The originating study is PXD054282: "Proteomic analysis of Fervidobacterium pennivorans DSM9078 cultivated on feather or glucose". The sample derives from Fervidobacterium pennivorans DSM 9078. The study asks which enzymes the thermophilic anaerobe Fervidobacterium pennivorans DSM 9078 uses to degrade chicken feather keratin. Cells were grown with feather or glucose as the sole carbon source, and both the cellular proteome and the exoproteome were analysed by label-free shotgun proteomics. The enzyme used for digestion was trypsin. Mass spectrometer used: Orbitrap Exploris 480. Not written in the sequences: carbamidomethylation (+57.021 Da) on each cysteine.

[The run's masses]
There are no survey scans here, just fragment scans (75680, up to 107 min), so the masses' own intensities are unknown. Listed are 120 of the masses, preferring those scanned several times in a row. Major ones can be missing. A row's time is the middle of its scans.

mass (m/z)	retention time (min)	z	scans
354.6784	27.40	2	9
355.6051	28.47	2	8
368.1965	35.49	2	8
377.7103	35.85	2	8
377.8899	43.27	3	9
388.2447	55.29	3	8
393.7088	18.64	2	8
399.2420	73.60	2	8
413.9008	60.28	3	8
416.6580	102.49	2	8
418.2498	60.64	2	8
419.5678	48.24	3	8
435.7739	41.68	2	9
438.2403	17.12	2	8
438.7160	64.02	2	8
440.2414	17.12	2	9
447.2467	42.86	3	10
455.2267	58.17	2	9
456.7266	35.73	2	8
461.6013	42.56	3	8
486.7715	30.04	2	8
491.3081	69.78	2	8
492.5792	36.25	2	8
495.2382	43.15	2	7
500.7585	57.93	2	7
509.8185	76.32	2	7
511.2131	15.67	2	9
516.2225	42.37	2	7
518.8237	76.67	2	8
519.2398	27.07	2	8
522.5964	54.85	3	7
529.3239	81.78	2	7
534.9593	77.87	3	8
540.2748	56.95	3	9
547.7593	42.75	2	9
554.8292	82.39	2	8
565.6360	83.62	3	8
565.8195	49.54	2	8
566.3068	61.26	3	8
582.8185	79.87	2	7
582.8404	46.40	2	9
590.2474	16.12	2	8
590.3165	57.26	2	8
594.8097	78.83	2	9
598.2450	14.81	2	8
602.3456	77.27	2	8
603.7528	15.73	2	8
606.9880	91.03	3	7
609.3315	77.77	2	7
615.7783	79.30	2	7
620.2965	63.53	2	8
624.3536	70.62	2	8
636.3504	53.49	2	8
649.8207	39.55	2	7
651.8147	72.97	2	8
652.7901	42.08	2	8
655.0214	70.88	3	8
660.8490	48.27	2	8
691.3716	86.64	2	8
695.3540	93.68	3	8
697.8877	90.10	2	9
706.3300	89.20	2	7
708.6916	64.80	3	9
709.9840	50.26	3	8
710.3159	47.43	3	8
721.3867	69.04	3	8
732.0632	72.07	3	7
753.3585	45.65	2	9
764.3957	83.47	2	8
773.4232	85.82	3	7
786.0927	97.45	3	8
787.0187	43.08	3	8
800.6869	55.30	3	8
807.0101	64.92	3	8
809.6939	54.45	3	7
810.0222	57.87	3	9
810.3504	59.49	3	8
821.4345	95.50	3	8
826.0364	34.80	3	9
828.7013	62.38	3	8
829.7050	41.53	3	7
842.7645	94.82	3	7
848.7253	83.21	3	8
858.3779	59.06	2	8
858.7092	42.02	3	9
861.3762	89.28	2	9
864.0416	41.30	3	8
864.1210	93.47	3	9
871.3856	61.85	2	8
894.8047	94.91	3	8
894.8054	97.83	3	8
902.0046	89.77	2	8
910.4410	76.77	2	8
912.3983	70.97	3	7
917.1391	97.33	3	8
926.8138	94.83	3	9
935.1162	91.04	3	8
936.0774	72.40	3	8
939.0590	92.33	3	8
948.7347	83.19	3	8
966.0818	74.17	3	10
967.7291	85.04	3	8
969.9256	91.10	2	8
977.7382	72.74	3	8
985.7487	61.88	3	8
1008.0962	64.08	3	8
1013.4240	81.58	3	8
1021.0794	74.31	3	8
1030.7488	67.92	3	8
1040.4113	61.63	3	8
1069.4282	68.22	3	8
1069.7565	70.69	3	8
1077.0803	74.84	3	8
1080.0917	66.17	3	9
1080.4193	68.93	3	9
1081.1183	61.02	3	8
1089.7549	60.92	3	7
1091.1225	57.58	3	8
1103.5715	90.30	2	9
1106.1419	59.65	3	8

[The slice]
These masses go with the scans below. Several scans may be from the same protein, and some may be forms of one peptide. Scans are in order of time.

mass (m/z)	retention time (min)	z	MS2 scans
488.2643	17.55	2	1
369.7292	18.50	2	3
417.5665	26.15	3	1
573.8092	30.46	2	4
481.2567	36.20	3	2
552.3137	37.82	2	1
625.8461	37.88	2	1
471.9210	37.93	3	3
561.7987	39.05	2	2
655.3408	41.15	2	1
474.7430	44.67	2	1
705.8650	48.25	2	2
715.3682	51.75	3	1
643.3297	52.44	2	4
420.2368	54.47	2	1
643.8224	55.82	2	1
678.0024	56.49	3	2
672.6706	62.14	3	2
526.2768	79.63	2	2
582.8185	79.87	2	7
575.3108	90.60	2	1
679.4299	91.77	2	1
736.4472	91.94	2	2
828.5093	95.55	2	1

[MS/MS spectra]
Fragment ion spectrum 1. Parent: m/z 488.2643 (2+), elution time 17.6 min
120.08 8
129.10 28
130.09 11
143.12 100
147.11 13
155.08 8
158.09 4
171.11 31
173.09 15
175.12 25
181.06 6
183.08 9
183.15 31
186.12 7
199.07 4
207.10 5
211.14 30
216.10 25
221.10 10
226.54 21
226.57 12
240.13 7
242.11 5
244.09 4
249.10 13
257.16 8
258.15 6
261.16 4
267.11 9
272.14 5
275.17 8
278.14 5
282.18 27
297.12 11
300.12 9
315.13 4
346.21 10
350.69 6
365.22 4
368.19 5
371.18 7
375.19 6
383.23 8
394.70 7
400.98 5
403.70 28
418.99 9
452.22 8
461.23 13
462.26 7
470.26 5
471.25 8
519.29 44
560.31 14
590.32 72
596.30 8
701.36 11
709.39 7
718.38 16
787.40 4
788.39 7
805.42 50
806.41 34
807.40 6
Interpreted peaks:
| m/z | ion |
|---|---|
| 175.12 | y1 |
| 519.29 | y5 |
| 590.32 | y6 |
| 718.38 | y7 |
| 805.42 | y8 |
| 171.11 | b2 |
| 258.15 | b3 |
| 158.09 | y1-NH3 |
| 257.16 | y2-NH3 |
| 701.36 | y7-NH3 |
| 350.69 | y7-H2O^2+ |
| 787.40 | y8-H2O |
| 788.39 | y8-NH3 |
| 394.70 | y8-NH3^2+ |
| 240.13 | b3-H2O |
| 368.19 | b4-H2O |
| 143.12 | a2 |
| 216.10 | internal-SQ |
Top hit: GISQAGSTVR
Match confidence: firm

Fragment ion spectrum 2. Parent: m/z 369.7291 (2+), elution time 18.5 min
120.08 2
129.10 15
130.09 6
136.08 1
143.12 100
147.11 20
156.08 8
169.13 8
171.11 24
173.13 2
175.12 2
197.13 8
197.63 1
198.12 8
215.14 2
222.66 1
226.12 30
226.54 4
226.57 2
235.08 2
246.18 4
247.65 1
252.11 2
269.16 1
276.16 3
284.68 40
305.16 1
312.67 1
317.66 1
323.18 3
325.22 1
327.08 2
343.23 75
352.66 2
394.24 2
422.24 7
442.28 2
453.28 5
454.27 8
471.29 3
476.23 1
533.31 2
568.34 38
Interpreted peaks:
| m/z | ion |
|---|---|
| 147.11 | y1 |
| 246.18 | y2 |
| 343.23 | y3 |
| 471.29 | y4 |
| 568.34 | y5 |
| 284.68 | y5^2+ |
| 171.11 | b2 |
| 129.10 | y1-H2O |
| 130.09 | y1-NH3 |
| 325.22 | y3-H2O |
| 453.28 | y4-H2O |
| 454.27 | y4-NH3 |
| 276.16 | y5-NH3^2+ |
| 143.12 | a2 |
| 169.13 | internal-VP-CO |
| 197.13 | internal-VP |
| 198.12 | internal-PQ-CO |
| 226.12 | internal-PQ |
| 422.24 | internal-VPQP |
Top hit: AVPQPVK
Match confidence: good

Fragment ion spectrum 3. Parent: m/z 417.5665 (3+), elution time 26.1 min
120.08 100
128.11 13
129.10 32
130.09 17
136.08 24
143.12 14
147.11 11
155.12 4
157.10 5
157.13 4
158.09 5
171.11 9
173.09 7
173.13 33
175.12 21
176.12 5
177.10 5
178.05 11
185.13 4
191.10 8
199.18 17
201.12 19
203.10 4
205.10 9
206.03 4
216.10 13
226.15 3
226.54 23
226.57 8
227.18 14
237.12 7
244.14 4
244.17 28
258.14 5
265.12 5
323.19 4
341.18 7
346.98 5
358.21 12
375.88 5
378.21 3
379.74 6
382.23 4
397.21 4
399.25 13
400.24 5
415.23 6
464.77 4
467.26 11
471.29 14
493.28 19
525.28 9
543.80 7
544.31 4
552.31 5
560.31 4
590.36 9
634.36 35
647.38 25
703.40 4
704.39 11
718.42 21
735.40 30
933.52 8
Interpreted peaks:
| m/z | ion |
|---|---|
| 147.11 | y1 |
| 590.36 | y5 |
| 647.38 | y6 |
| 718.42 | y7 |
| 933.52 | y9 |
| 467.26 | y9^2+ |
| 552.31 | y11^2+ |
| 205.10 | b2 |
| 129.10 | y1-H2O |
| 130.09 | y1-NH3 |
| 415.23 | y8-NH3^2+ |
| 543.80 | y11-NH3^2+ |
| 177.10 | a2 |
| 216.10 | internal-AGS |
| 258.14 | internal-GIS |
| 120.08 | imm. F |
Top hit: FGISQAGSTVRK
Match confidence: firm

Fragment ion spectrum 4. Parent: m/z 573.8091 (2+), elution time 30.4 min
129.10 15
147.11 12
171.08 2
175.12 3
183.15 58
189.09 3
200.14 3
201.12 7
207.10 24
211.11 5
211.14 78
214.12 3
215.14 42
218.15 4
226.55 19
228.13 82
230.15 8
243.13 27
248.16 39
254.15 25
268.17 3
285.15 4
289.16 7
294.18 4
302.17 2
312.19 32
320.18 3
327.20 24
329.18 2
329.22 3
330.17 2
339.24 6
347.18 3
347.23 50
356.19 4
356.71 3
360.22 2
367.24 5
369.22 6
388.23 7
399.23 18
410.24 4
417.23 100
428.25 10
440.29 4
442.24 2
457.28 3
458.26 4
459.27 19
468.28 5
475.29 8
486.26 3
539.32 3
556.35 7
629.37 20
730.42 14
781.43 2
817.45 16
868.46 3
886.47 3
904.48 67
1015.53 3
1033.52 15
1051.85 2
Interpreted peaks:
| m/z | ion |
|---|---|
| 175.12 | y1 |
| 388.23 | y4 |
| 459.27 | y5 |
| 629.37 | y7 |
| 730.42 | y8 |
| 817.45 | y9 |
| 904.48 | y10 |
| 1033.52 | y11 |
| 243.13 | b2 |
| 330.17 | b3 |
| 442.24 | y5-NH3 |
| 356.71 | y8-H2O^2+ |
| 886.47 | y10-H2O |
| 215.14 | a2 |
| 302.17 | a3 |
| 214.12 | internal-VGG |
| 228.13 | internal-AVG |
| 285.15 | internal-AVGG |
Top hit: IESSTGIAVGGR
Match confidence: firm

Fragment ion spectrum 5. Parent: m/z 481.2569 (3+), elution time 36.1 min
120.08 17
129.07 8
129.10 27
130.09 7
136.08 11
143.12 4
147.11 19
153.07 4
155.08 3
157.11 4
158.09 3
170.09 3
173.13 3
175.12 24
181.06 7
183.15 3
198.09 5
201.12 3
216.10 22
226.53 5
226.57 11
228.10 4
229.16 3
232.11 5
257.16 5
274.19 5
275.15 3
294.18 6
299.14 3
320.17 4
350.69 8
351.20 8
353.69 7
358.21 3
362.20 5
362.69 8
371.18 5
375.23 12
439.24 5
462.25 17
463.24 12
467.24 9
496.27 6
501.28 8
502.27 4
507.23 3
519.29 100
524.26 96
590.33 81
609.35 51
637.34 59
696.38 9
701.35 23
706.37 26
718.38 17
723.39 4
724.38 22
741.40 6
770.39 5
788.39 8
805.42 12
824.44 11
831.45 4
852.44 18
Against scan 1, this peptide measures about 466.23 Da heavier. Recurring here: scan 1's y1, y5, y6, y7 and y8. Moved by the same mass: that scan's b2 to 637.34 (b5 here), b3 to 724.38 (b6 here).
Interpreted peaks:
| m/z | ion |
|---|---|
| 175.12 | y1 |
| 274.19 | y2 |
| 375.23 | y3 |
| 519.29 | y5 |
| 590.33 | y6 |
| 718.38 | y7 |
| 805.42 | y8 |
| 320.17 | b2 |
| 467.24 | b3 |
| 524.26 | b4 |
| 637.34 | b5 |
| 724.38 | b6 |
| 362.69 | b6^2+ |
| 852.44 | b7 |
| 157.11 | y1-H2O |
| 158.09 | y1-NH3 |
| 257.16 | y2-NH3 |
| 358.21 | y3-NH3 |
| 501.28 | y5-H2O |
| 701.35 | y7-NH3 |
| 350.69 | y7-H2O^2+ |
| 788.39 | y8-NH3 |
| 507.23 | b4-NH3 |
| 706.37 | b6-H2O |
| 353.69 | b6-H2O^2+ |
| 439.24 | a3 |
| 496.27 | a4 |
| 609.35 | a5 |
| 696.38 | a6 |
| 824.44 | a7 |
| 129.07 | internal-AG |
| 173.13 | internal-IS-CO |
| 198.09 | internal-SQ-H2O |
| 201.12 | internal-IS |
| 216.10 | internal-SQ |
| 120.08 | imm. F |
| 136.08 | imm. Y |
Top hit: RYFGISQAGSTVR
Match confidence: firm

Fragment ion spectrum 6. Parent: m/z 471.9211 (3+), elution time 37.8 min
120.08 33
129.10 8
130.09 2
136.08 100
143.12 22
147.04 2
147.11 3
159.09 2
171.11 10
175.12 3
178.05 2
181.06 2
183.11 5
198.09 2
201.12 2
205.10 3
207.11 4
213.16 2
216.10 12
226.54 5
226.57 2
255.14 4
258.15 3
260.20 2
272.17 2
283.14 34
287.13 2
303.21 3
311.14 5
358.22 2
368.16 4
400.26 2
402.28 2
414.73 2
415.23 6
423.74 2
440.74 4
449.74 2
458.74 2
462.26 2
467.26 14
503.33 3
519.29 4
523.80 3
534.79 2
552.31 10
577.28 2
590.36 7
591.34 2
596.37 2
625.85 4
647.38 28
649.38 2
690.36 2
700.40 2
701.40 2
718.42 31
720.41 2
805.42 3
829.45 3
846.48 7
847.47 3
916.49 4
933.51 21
Compared with scan 3, the neutral mass is about 163.06 Da heavier. The peaks in common include scan 3's y1, y5, y6, y7, y9, y9^2+ and y11^2+. Moved by the same mass: scan 3's b2 to 368.16 (b3 here).
Interpreted peaks:
| m/z | ion |
|---|---|
| 147.11 | y1 |
| 303.21 | y2 |
| 402.28 | y3 |
| 503.33 | y4 |
| 590.36 | y5 |
| 647.38 | y6 |
| 718.42 | y7 |
| 846.48 | y8 |
| 423.74 | y8^2+ |
| 933.51 | y9 |
| 467.26 | y9^2+ |
| 523.80 | y10^2+ |
| 552.31 | y11^2+ |
| 625.85 | y12^2+ |
| 311.14 | b2 |
| 368.16 | b3 |
| 129.10 | y1-H2O |
| 130.09 | y1-NH3 |
| 700.40 | y7-H2O |
| 701.40 | y7-NH3 |
| 829.45 | y8-NH3 |
| 414.73 | y8-H2O^2+ |
| 415.23 | y8-NH3^2+ |
| 916.49 | y9-NH3 |
| 458.74 | y9-NH3^2+ |
| 283.14 | a2 |
| 143.12 | internal-GI-CO |
| 171.11 | internal-GI |
| 183.11 | internal-IS-H2O |
| 198.09 | internal-SQ-H2O |
| 201.12 | internal-IS |
| 205.10 | internal-FG |
| 216.10 | internal-SQ |
| 258.15 | internal-GIS |
| 287.13 | internal-SQA |
| 120.08 | imm. F |
| 136.08 | imm. Y |
Top hit: YFGISQAGSTVRK
Match confidence: firm

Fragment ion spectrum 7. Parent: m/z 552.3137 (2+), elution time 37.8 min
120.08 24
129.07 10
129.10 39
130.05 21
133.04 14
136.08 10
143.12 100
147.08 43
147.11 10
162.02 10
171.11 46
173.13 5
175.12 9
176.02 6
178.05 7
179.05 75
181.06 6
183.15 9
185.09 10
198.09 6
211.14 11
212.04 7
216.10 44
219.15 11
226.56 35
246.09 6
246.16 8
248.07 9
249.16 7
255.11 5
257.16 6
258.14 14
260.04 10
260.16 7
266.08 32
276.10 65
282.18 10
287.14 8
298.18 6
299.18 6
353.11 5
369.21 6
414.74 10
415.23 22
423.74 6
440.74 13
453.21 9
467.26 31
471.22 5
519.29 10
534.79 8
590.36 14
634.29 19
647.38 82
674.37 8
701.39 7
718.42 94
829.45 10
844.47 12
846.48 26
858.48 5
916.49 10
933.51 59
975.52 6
Against scan 1, the neutral mass is about 128.10 Da heavier. Shared peaks include scan 1's b2 and b3. Moved by the same mass: scan 1's y5 to 647.38 (y6 here), y6 to 718.42 (y7 here), y7 to 846.48 (y8 here), y8 to 933.51 (y9 here).
Interpreted peaks:
| m/z | ion |
|---|---|
| 147.11 | y1 |
| 590.36 | y5 |
| 647.38 | y6 |
| 718.42 | y7 |
| 846.48 | y8 |
| 423.74 | y8^2+ |
| 933.51 | y9 |
| 467.26 | y9^2+ |
| 171.11 | b2 |
| 258.14 | b3 |
| 129.10 | y1-H2O |
| 701.39 | y7-NH3 |
| 829.45 | y8-NH3 |
| 414.74 | y8-H2O^2+ |
| 415.23 | y8-NH3^2+ |
| 916.49 | y9-NH3 |
| 143.12 | a2 |
| 129.07 | internal-AG |
| 198.09 | internal-SQ-H2O |
| 216.10 | internal-SQ |
| 287.14 | internal-SQA |
Top hit: GISQAGSTVRK
Match confidence: firm

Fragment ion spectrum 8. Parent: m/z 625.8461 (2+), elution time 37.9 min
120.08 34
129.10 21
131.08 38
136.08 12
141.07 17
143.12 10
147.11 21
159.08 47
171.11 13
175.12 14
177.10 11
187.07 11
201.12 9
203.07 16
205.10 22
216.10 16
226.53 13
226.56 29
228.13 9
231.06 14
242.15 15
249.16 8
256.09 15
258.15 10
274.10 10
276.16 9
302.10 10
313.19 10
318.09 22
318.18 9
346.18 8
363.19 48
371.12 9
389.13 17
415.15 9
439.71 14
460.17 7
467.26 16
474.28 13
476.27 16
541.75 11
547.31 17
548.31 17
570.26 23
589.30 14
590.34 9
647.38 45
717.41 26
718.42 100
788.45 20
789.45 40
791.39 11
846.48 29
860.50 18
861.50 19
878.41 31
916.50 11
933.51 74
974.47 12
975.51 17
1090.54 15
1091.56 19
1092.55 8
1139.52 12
Same neutral mass as scan 3, in a different charge state, but 12 min later. Shared peaks include that scan's b2, y1, y6, y7, y9 and y9^2+.
Interpreted peaks:
| m/z | ion |
|---|---|
| 147.11 | y1 |
| 647.38 | y6 |
| 718.42 | y7 |
| 846.48 | y8 |
| 933.51 | y9 |
| 467.26 | y9^2+ |
| 205.10 | b2 |
| 318.18 | b3 |
| 129.10 | y1-H2O |
| 177.10 | a2 |
| 216.10 | internal-AGS |
| 258.15 | internal-GIS |
| 120.08 | imm. F |
Top hit: FGISQAGSTVRK
Match confidence: firm

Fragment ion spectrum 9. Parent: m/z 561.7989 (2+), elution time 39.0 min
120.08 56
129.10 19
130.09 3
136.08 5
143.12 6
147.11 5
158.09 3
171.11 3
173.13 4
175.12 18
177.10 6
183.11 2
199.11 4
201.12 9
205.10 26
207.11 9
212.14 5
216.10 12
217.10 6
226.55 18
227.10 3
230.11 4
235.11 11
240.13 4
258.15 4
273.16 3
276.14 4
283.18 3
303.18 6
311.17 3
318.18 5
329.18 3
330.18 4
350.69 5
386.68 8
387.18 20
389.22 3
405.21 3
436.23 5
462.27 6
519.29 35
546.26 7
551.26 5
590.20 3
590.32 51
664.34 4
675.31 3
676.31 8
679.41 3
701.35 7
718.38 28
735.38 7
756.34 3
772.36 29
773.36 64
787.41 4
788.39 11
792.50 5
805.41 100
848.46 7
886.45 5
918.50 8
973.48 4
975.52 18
Compared with scan 8, the neutral mass is about 128.09 Da lighter. The peaks in common include scan 8's b2 and b3. Shifted by that mass: scan 8's y6 to 519.29 (y5 here), y7 to 590.32 (y6 here), y8 to 718.38 (y7 here), y9 to 805.41 (y8 here).
Interpreted peaks:
| m/z | ion |
|---|---|
| 175.12 | y1 |
| 462.27 | y4 |
| 519.29 | y5 |
| 590.32 | y6 |
| 718.38 | y7 |
| 805.41 | y8 |
| 918.50 | y9 |
| 975.52 | y10 |
| 205.10 | b2 |
| 318.18 | b3 |
| 405.21 | b4 |
| 158.09 | y1-NH3 |
| 701.35 | y7-NH3 |
| 350.69 | y7-H2O^2+ |
| 787.41 | y8-H2O |
| 788.39 | y8-NH3 |
| 177.10 | a2 |
| 143.12 | internal-GI-CO |
| 171.11 | internal-GI |
| 173.13 | internal-IS-CO |
| 183.11 | internal-IS-H2O |
| 201.12 | internal-IS |
| 216.10 | internal-SQ |
| 240.13 | internal-GIS-H2O |
| 258.15 | internal-GIS |
| 311.17 | internal-ISQ-H2O |
| 329.18 | internal-ISQ |
| 120.08 | imm. F |
Top hit: FGISQAGSTVR
Match confidence: firm

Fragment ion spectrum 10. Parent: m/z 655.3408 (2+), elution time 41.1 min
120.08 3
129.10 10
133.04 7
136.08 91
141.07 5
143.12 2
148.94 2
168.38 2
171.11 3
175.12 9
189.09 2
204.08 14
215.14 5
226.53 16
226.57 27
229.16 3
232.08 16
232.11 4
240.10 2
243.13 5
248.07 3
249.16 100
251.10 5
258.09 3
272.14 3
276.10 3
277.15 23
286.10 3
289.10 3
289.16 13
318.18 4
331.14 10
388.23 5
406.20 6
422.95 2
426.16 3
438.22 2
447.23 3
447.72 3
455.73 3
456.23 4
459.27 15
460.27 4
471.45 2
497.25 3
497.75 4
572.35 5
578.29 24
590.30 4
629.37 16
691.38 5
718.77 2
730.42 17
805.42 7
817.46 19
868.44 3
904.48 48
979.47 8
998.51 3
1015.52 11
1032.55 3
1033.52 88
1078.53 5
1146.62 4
Relative to scan 4, the neutral mass is about 163.06 Da heavier. The peaks in common include scan 4's y1, y4, y5, y7, y8, y9, y10 and y11. Shifted by that mass: scan 4's b2 to 406.20 (b3 here).
Interpreted peaks:
| m/z | ion |
|---|---|
| 175.12 | y1 |
| 289.16 | y3 |
| 388.23 | y4 |
| 459.27 | y5 |
| 572.35 | y6 |
| 629.37 | y7 |
| 730.42 | y8 |
| 817.46 | y9 |
| 904.48 | y10 |
| 1033.52 | y11 |
| 1146.62 | y12 |
| 277.15 | b2 |
| 406.20 | b3 |
| 1078.53 | b11 |
| 272.14 | y3-NH3 |
| 1015.52 | y11-H2O |
| 249.16 | a2 |
| 143.12 | internal-GI-CO |
| 171.11 | internal-GI |
| 189.09 | internal-ST |
| 215.14 | internal-IE-CO |
| 243.13 | internal-IE |
| 136.08 | imm. Y |
Top hit: YIESSTGIAVGGR
Match confidence: firm

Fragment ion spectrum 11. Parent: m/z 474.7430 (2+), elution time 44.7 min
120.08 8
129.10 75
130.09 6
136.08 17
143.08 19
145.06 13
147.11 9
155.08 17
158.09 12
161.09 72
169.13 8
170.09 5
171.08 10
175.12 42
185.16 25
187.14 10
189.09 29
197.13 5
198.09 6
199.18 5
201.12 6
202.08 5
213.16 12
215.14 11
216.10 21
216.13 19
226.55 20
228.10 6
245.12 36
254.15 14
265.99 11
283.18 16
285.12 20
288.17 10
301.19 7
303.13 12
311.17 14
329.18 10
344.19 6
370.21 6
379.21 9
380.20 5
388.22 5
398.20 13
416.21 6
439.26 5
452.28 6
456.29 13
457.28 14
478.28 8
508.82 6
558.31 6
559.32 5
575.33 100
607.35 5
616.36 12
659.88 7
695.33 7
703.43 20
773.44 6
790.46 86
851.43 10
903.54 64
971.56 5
Interpreted peaks:
| m/z | ion |
|---|---|
| 147.11 | y1 |
| 695.33 | y6 |
| 851.43 | y8 |
| 155.08 | b2 |
| 254.15 | b3 |
| 129.10 | y1-H2O |
| 130.09 | y1-NH3 |
| 416.21 | y4-NH3 |
| 120.08 | imm. F |
Top hit: PGVFDQTGK
Match confidence: tentative

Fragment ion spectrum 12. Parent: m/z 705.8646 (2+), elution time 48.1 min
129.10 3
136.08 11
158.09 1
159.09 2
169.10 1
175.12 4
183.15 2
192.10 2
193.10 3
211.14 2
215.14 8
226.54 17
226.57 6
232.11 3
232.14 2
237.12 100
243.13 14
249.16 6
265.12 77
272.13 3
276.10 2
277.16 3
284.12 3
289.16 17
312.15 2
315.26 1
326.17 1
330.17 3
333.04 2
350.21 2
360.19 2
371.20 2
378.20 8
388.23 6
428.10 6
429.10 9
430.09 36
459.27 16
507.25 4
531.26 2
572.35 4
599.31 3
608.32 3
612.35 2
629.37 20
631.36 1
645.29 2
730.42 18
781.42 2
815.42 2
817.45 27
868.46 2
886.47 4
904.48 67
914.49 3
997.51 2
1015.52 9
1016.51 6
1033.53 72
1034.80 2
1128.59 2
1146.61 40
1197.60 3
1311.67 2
Relative to scan 10, this peptide measures about 101.05 Da heavier. Recurring here: scan 10's y5, y6, y7, y8, y9, y10, y11 and y12. Shifted by that mass: scan 10's b2 to 378.20 (b3 here), b3 to 507.25 (b4 here).
Interpreted peaks:
| m/z | ion |
|---|---|
| 175.12 | y1 |
| 232.14 | y2 |
| 289.16 | y3 |
| 388.23 | y4 |
| 459.27 | y5 |
| 572.35 | y6 |
| 629.37 | y7 |
| 730.42 | y8 |
| 817.45 | y9 |
| 904.48 | y10 |
| 1033.53 | y11 |
| 1146.61 | y12 |
| 265.12 | b2 |
| 378.20 | b3 |
| 507.25 | b4 |
| 158.09 | y1-NH3 |
| 272.13 | y3-NH3 |
| 371.20 | y4-NH3 |
| 612.35 | y7-NH3 |
| 886.47 | y10-H2O |
| 1015.52 | y11-H2O |
| 1128.59 | y12-H2O |
| 360.19 | b3-H2O |
| 237.12 | a2 |
| 350.21 | a3 |
| 215.14 | internal-IE-CO |
| 243.13 | internal-IE |
| 249.16 | internal-YI-CO |
| 277.16 | internal-YI |
| 312.15 | internal-IES-H2O |
| 330.17 | internal-IES |
| 136.08 | imm. Y |
Top hit: TYIESSTGIAVGGR
Match confidence: firm

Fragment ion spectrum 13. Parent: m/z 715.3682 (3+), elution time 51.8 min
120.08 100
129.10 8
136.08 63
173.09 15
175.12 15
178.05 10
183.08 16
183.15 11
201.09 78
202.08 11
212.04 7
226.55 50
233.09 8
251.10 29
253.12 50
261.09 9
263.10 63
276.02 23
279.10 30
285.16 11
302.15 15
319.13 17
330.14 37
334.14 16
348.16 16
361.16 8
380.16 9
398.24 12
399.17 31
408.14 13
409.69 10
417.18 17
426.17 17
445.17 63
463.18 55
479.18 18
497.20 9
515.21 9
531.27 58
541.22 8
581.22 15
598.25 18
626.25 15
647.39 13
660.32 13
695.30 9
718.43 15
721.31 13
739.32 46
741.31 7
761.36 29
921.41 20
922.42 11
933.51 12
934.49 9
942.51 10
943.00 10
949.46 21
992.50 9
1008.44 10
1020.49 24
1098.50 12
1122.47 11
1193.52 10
Compared with scan 6, the neutral mass is about 730.34 Da heavier. Shared peaks include that scan's y6, y7 and y9. Shifted by that mass: scan 6's b3 to 1098.50 (b9 here).
Interpreted peaks:
| m/z | ion |
|---|---|
| 647.39 | y6 |
| 718.43 | y7 |
| 933.51 | y9 |
| 942.51 | y17^2+ |
| 261.09 | b2 |
| 1098.50 | b9 |
| 129.10 | y1-H2O |
| 233.09 | a2 |
| 120.08 | imm. F |
| 136.08 | imm. Y |
Top hit: MESINRYFGISQAGSTVRK
Match confidence: fair

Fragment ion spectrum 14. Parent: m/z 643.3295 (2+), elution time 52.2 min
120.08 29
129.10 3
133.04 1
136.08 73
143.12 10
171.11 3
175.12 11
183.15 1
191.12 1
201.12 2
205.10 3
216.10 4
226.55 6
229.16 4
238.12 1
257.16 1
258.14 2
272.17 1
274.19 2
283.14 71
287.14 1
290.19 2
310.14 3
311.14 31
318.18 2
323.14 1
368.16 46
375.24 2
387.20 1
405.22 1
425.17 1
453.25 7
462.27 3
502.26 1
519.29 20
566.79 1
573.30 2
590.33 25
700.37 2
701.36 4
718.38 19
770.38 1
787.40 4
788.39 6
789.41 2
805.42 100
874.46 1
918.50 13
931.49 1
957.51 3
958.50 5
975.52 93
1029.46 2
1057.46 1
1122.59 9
Relative to scan 6, the neutral mass is about 128.10 Da lighter. Shared peaks include that scan's b2 and b3. Shifted by that mass: scan 6's y2 to 175.12 (y1 here), y3 to 274.19 (y2 here), y4 to 375.24 (y3 here), y5 to 462.27 (y4 here), y6 to 519.29 (y5 here).
Interpreted peaks:
| m/z | ion |
|---|---|
| 175.12 | y1 |
| 274.19 | y2 |
| 375.24 | y3 |
| 462.27 | y4 |
| 519.29 | y5 |
| 590.33 | y6 |
| 718.38 | y7 |
| 805.42 | y8 |
| 918.50 | y9 |
| 975.52 | y10 |
| 1122.59 | y11 |
| 311.14 | b2 |
| 368.16 | b3 |
| 257.16 | y2-NH3 |
| 502.26 | y5-NH3 |
| 573.30 | y6-NH3 |
| 700.37 | y7-H2O |
| 701.36 | y7-NH3 |
| 787.40 | y8-H2O |
| 788.39 | y8-NH3 |
| 957.51 | y10-H2O |
| 958.50 | y10-NH3 |
| 283.14 | a2 |
| 143.12 | internal-GI-CO |
| 171.11 | internal-GI |
| 201.12 | internal-IS |
| 205.10 | internal-FG |
| 216.10 | internal-SQ |
| 258.14 | internal-GIS |
| 287.14 | internal-SQA |
| 318.18 | internal-FGI |
| 405.22 | internal-FGIS |
| 120.08 | imm. F |
| 136.08 | imm. Y |
Top hit: YFGISQAGSTVR
Match confidence: firm

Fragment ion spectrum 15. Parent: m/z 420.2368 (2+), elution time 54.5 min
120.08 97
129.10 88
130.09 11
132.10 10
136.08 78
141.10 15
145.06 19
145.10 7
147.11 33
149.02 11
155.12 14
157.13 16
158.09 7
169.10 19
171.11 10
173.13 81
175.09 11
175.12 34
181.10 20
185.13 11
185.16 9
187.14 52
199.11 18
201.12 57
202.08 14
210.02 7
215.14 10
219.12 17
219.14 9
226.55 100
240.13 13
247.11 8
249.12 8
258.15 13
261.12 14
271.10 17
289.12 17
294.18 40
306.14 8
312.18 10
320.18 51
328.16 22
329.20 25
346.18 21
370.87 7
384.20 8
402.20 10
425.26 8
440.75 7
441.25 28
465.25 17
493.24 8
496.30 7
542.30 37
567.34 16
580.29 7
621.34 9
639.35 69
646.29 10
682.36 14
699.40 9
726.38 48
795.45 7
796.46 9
Interpreted peaks:
| m/z | ion |
|---|---|
| 147.11 | y1 |
| 294.18 | y2 |
| 441.25 | y3 |
| 542.30 | y4 |
| 639.35 | y5 |
| 320.18 | y5^2+ |
| 726.38 | y6 |
| 201.12 | b2 |
| 129.10 | y1-H2O |
| 130.09 | y1-NH3 |
| 621.34 | y5-H2O |
| 173.13 | a2 |
| 328.16 | internal-PTF-H2O |
| 346.18 | internal-PTF |
| 493.24 | internal-PTFF |
| 120.08 | imm. F |
Top hit: ISPTFFK
Match confidence: firm

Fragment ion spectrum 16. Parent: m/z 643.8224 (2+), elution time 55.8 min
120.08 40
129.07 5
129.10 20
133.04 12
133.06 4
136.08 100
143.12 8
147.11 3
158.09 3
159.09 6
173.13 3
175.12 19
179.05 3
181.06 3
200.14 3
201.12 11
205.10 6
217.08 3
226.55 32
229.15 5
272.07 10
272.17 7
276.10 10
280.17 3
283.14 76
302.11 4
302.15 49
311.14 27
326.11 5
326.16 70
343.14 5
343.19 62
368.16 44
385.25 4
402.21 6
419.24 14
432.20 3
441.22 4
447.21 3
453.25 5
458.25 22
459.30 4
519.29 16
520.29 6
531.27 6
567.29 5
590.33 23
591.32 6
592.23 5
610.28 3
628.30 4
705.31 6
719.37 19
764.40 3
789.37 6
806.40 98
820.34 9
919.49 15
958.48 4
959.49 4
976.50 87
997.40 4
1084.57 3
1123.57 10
Against scan 14, this peptide measures about 0.99 Da heavier. The peaks in common include that scan's b2, b3, y1, y5 and y6. Shifted by that mass: that scan's y7 to 719.37, y8 to 806.40, y9 to 919.49, y10 to 976.50, y11 to 1123.57.
Interpreted peaks:
| m/z | ion |
|---|---|
| 175.12 | y1 |
| 519.29 | y5 |
| 590.33 | y6 |
| 719.37 | y7 |
| 806.40 | y8 |
| 919.49 | y9 |
| 976.50 | y10 |
| 1123.57 | y11 |
| 311.14 | b2 |
| 368.16 | b3 |
| 158.09 | y1-NH3 |
| 789.37 | y8-NH3 |
| 958.48 | y10-H2O |
| 959.49 | y10-NH3 |
| 283.14 | a2 |
| 129.07 | internal-AG |
| 173.13 | internal-IS-CO |
| 201.12 | internal-IS |
| 205.10 | internal-FG |
| 217.08 | internal-SQ[+0.9840] |
| 120.08 | imm. F |
| 136.08 | imm. Y |
Top hit: YFGISQ[+0.9840]AGSTVR
Match confidence: firm

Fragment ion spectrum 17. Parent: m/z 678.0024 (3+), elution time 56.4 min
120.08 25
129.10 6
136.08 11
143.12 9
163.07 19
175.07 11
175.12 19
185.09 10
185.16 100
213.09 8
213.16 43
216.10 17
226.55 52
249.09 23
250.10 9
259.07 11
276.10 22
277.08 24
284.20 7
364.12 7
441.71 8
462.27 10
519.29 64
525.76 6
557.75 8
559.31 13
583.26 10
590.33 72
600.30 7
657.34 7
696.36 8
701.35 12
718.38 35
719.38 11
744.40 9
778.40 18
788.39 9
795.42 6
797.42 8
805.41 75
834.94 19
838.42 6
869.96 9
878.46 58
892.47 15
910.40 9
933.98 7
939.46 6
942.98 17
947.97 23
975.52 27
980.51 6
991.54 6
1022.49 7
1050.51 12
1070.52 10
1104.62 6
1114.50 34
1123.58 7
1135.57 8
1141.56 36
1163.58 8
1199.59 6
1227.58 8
Relative to scan 5, this peptide measures about 590.24 Da heavier. The peaks in common include that scan's y1, y5, y6, y7 and y8. Shifted by that mass: that scan's b2 to 910.40 (b7 here), b4 to 1114.50 (b9 here), b5 to 1227.58 (b10 here).
Interpreted peaks:
| m/z | ion |
|---|---|
| 175.12 | y1 |
| 462.27 | y4 |
| 519.29 | y5 |
| 590.33 | y6 |
| 718.38 | y7 |
| 805.41 | y8 |
| 975.52 | y10 |
| 778.40 | y14^2+ |
| 834.94 | y15^2+ |
| 878.46 | y16^2+ |
| 942.98 | y17^2+ |
| 277.08 | b2 |
| 364.12 | b3 |
| 910.40 | b7 |
| 1114.50 | b9 |
| 557.75 | b9^2+ |
| 1227.58 | b10 |
| 701.35 | y7-NH3 |
| 788.39 | y8-NH3 |
| 933.98 | y17-H2O^2+ |
| 213.09 | b2-CH4SO |
| 259.07 | b2-H2O |
| 1050.51 | b9-CH4SO |
| 1163.58 | b10-CH4SO |
| 249.09 | a2 |
| 1199.59 | a10 |
| 216.10 | internal-SQ |
| 120.08 | imm. F |
| 136.08 | imm. Y |
Top hit: M[+15.9949]ESINRYFGISQAGSTVR
Match confidence: firm

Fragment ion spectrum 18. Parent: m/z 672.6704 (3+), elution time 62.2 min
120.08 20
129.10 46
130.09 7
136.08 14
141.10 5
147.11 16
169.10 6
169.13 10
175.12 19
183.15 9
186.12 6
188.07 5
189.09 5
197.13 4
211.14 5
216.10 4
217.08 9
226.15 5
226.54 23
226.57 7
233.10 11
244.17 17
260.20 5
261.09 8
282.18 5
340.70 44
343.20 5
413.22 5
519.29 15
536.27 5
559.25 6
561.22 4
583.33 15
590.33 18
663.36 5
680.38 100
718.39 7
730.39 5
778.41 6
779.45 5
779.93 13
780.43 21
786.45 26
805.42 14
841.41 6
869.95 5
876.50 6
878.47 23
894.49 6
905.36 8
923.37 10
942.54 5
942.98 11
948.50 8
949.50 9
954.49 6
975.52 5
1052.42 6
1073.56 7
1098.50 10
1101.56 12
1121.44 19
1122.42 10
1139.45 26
Relative to scan 17, the neutral mass is about 16.00 Da lighter. Recurring here: that scan's y5, y6, y7, y8, y10, y14^2+, y16^2+ and y17^2+. Shifted by that mass: scan 17's b2 to 261.09, b9 to 1098.50.
Interpreted peaks:
| m/z | ion |
|---|---|
| 175.12 | y1 |
| 519.29 | y5 |
| 590.33 | y6 |
| 718.39 | y7 |
| 805.42 | y8 |
| 975.52 | y10 |
| 778.41 | y14^2+ |
| 878.47 | y16^2+ |
| 942.98 | y17^2+ |
| 261.09 | b2 |
| 1098.50 | b9 |
| 869.95 | y16-NH3^2+ |
| 233.10 | a2 |
| 216.10 | internal-AGS |
| 120.08 | imm. F |
| 136.08 | imm. Y |
Top hit: MESINRYFGISQAGSTVR
Match confidence: firm

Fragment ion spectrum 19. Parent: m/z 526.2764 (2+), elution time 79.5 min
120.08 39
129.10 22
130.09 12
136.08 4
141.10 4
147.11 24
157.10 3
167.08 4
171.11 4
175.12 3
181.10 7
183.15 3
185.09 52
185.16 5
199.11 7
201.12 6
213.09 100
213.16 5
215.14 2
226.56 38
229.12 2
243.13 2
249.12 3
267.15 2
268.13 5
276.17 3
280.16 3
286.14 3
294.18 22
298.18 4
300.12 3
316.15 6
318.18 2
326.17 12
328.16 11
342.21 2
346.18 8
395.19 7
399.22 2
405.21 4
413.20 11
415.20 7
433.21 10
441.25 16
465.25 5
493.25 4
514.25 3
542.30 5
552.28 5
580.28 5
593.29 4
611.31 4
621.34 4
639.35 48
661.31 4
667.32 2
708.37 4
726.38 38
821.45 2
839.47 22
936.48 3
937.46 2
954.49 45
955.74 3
Compared with scan 15, the neutral mass is about 212.08 Da heavier. Recurring here: scan 15's y1, y2, y3, y4, y5 and y6. Moved by the same mass: scan 15's b2 to 413.20 (b4 here).
Interpreted peaks:
| m/z | ion |
|---|---|
| 147.11 | y1 |
| 294.18 | y2 |
| 441.25 | y3 |
| 542.30 | y4 |
| 639.35 | y5 |
| 726.38 | y6 |
| 839.47 | y7 |
| 954.49 | y8 |
| 213.09 | b2 |
| 326.17 | b3 |
| 413.20 | b4 |
| 611.31 | b6 |
| 129.10 | y1-H2O |
| 130.09 | y1-NH3 |
| 276.17 | y2-H2O |
| 621.34 | y5-H2O |
| 708.37 | y6-H2O |
| 821.45 | y7-H2O |
| 936.48 | y8-H2O |
| 937.46 | y8-NH3 |
| 395.19 | b4-H2O |
| 593.29 | b6-H2O |
| 185.09 | a2 |
| 298.18 | a3 |
| 171.11 | internal-PT-CO |
| 181.10 | internal-PT-H2O |
| 199.11 | internal-PT |
| 201.12 | internal-IS |
| 249.12 | internal-TF |
| 268.13 | internal-SPT-H2O |
| 286.14 | internal-SPT |
| 316.15 | internal-DIS |
| 328.16 | internal-PTF-H2O |
| 346.18 | internal-PTF |
| 433.21 | internal-SPTF |
| 493.25 | internal-PTFF |
| 120.08 | imm. F |
Top hit: PDISPTFFK
Match confidence: firm

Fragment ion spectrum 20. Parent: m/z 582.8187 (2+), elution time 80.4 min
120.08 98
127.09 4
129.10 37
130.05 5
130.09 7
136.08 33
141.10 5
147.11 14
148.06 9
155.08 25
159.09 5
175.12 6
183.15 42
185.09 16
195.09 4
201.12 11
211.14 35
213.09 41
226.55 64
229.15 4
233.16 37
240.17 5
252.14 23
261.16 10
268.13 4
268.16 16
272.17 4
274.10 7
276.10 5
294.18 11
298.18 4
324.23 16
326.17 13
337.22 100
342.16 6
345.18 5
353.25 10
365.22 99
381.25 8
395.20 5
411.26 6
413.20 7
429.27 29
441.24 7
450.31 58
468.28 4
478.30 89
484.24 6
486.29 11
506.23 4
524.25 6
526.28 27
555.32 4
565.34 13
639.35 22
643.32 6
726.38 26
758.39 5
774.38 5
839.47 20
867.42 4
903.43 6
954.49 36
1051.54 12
Against scan 19, this peptide measures about 113.08 Da heavier. Shared peaks include scan 19's y1, y2, y3, y5, y6, y7 and y8. Moved by the same mass: scan 19's b2 to 326.17 (b3 here).
Interpreted peaks:
| m/z | ion |
|---|---|
| 147.11 | y1 |
| 294.18 | y2 |
| 441.24 | y3 |
| 639.35 | y5 |
| 726.38 | y6 |
| 839.47 | y7 |
| 954.49 | y8 |
| 1051.54 | y9 |
| 526.28 | y9^2+ |
| 211.14 | b2 |
| 326.17 | b3 |
| 129.10 | y1-H2O |
| 130.09 | y1-NH3 |
| 183.15 | a2 |
| 298.18 | a3 |
| 413.20 | internal-PDIS |
| 120.08 | imm. F |
Top hit: IPDISPTFFK
Match confidence: firm

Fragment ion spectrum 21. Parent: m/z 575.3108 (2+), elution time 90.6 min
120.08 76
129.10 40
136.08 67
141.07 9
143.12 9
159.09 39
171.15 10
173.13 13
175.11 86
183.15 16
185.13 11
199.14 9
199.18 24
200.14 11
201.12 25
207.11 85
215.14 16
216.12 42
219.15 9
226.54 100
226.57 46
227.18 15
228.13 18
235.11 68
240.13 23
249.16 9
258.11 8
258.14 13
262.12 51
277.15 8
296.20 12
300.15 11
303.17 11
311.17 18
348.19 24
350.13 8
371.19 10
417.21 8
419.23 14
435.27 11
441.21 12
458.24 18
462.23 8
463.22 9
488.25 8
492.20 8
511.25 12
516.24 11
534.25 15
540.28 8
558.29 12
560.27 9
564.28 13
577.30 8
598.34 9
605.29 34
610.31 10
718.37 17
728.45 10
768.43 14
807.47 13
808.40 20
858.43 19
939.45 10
Interpreted peaks:
| m/z | ion |
|---|---|
| 175.11 | y2 |
| 235.11 | b2 |
| 348.19 | b3 |
| 419.23 | b4 |
| 534.25 | b5 |
| 605.29 | b6 |
| 718.37 | b7 |
| 516.24 | b5-H2O |
| 858.43 | b9-H2O |
| 207.11 | a2 |
| 577.30 | a6 |
| 240.13 | internal-GTV-H2O |
| 258.11 | internal-ADA |
| 258.14 | internal-GTV |
| 300.15 | internal-LAD |
| 371.19 | internal-LADA |
| 136.08 | imm. Y |
Top hit: AYLADAIGTVVG
Match confidence: firm

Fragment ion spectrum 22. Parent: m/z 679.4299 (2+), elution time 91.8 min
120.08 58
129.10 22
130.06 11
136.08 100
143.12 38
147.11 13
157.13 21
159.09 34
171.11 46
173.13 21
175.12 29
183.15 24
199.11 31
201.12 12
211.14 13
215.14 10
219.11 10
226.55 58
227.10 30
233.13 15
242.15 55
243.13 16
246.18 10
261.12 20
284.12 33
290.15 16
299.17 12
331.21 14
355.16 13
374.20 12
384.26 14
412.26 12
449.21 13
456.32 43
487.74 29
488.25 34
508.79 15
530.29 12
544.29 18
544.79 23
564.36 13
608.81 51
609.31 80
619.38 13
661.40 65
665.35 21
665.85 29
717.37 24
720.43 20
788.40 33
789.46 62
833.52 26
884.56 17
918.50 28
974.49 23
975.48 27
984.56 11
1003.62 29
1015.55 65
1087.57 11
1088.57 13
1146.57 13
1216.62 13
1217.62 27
Interpreted peaks:
| m/z | ion |
|---|---|
| 147.11 | y1 |
| 246.18 | y2 |
| 456.32 | y4 |
| 619.38 | y5 |
| 720.43 | y6 |
| 833.52 | y7 |
| 1003.62 | y9 |
| 171.11 | b2 |
| 242.15 | b3 |
| 412.26 | b5 |
| 129.10 | y1-H2O |
| 143.12 | a2 |
| 384.26 | a5 |
| 136.08 | imm. Y |
Top hit: GIALGIITYPIVK
Match confidence: good

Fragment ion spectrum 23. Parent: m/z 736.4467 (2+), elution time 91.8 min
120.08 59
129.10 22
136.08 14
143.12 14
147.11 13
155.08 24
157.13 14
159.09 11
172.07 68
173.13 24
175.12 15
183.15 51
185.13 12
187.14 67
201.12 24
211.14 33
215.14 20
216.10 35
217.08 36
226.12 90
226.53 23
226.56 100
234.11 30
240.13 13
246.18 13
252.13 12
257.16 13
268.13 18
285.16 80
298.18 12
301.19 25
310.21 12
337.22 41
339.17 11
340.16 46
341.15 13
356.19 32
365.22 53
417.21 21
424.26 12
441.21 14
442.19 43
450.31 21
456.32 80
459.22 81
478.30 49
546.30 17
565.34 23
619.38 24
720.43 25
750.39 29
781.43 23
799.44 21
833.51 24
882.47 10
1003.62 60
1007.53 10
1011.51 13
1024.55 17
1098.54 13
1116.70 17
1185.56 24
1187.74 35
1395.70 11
Relative to scan 22, this peptide measures about 114.03 Da heavier. The peaks in common include that scan's y1, y2, y4, y5, y6, y7 and y9. Moved by the same mass: that scan's b3 to 356.19 (b4 here).
Interpreted peaks:
| m/z | ion |
|---|---|
| 147.11 | y1 |
| 246.18 | y2 |
| 456.32 | y4 |
| 619.38 | y5 |
| 720.43 | y6 |
| 833.51 | y7 |
| 1003.62 | y9 |
| 1116.70 | y10 |
| 1187.74 | y11 |
| 172.07 | b2 |
| 285.16 | b3 |
| 356.19 | b4 |
| 129.10 | y1-H2O |
| 268.13 | b3-NH3 |
| 339.17 | b4-NH3 |
| 257.16 | a3 |
| 310.21 | internal-PIV |
| 136.08 | imm. Y |
Top hit: NGIALGIITYPIVK
Match confidence: firm

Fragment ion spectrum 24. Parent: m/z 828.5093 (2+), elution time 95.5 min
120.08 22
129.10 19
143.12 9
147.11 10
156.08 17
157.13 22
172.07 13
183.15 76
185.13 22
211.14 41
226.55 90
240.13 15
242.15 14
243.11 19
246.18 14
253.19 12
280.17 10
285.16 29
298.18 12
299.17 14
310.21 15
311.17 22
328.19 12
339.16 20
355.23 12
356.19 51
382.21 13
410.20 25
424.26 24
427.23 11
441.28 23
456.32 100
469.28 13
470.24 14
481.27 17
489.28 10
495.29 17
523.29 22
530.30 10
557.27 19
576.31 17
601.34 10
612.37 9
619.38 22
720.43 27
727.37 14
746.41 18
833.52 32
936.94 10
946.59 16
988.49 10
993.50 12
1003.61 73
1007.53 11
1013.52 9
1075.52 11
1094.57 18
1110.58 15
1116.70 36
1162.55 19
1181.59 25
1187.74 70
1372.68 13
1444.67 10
Against scan 23, this peptide measures about 184.13 Da heavier. The peaks in common include scan 23's y2, y4, y5, y6, y7, y9, y10 and y11. Moved by the same mass: scan 23's b2 to 356.19 (b4 here), b3 to 469.28 (b5 here).
Interpreted peaks:
| m/z | ion |
|---|---|
| 147.11 | y1 |
| 246.18 | y2 |
| 456.32 | y4 |
| 619.38 | y5 |
| 720.43 | y6 |
| 833.52 | y7 |
| 946.59 | y8 |
| 1003.61 | y9 |
| 1116.70 | y10 |
| 1187.74 | y11 |
| 185.13 | b2 |
| 299.17 | b3 |
| 356.19 | b4 |
| 469.28 | b5 |
| 129.10 | y1-H2O |
| 339.16 | b4-NH3 |
| 523.29 | b6-NH3 |
| 157.13 | a2 |
| 441.28 | a5 |
| 242.15 | internal-GIA |
| 243.11 | internal-ANG |
| 285.16 | internal-NGI |
| 310.21 | internal-PIV |
| 355.23 | internal-GIAL |
Top hit: IANGIALGIITYPIVK
Match confidence: firm

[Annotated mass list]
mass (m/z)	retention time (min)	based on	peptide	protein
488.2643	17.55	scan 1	GISQAGSTVR	Permease (H9UB31)
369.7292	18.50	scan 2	AVPQPVK	Permease (H9UB31)
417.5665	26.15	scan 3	FGISQAGSTVRK	Permease (H9UB31)
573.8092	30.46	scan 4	IESSTGIAVGGR	Permease (H9UB31)
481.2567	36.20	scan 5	RYFGISQAGSTVR	Permease (H9UB31)
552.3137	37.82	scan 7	GISQAGSTVRK	Permease (H9UB31)
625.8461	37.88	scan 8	FGISQAGSTVRK	Permease (H9UB31)
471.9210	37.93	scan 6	YFGISQAGSTVRK	Permease (H9UB31)
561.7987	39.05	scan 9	FGISQAGSTVR	Permease (H9UB31)
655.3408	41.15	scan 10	YIESSTGIAVGGR	Permease (H9UB31)
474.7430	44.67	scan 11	PGVFDQTGK (only a guess)	Permease (H9UB31), if the peptide is right
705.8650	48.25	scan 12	TYIESSTGIAVGGR	Permease (H9UB31)
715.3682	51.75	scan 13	MESINRYFGISQAGSTVRK (uncertain)	Permease (H9UB31), if the peptide is right
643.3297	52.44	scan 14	YFGISQAGSTVR	Permease (H9UB31)
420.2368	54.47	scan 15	ISPTFFK	Permease (H9UB31)
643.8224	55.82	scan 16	YFGISQ[+0.9840]AGSTVR	Permease (H9UB31)
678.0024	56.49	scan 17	M[+15.9949]ESINRYFGISQAGSTVR	Permease (H9UB31)
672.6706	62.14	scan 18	MESINRYFGISQAGSTVR	Permease (H9UB31)
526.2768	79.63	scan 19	PDISPTFFK	Permease (H9UB31)
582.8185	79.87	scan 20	IPDISPTFFK	Permease (H9UB31)
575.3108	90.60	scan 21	AYLADAIGTVVG	Permease (H9UB31)
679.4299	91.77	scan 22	GIALGIITYPIVK	Permease (H9UB31)
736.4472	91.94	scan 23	NGIALGIITYPIVK	Permease (H9UB31)
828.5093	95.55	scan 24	IANGIALGIITYPIVK	Permease (H9UB31)

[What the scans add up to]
- Scans 1, 2, 3, 4, 5, 6, 7, 8, 9, 10, 12, 14, 15, 16, 17, 18, 19, 20, 21, 22, 23 and 24: 19 peptides of Permease (Ferpe_0594, H9UB31). These scans cover residues 1-19, 145-151, 241-250, 304-315, 325-338 and 410-425 of its 454 residues. Scans 11 and 13 may belong here too.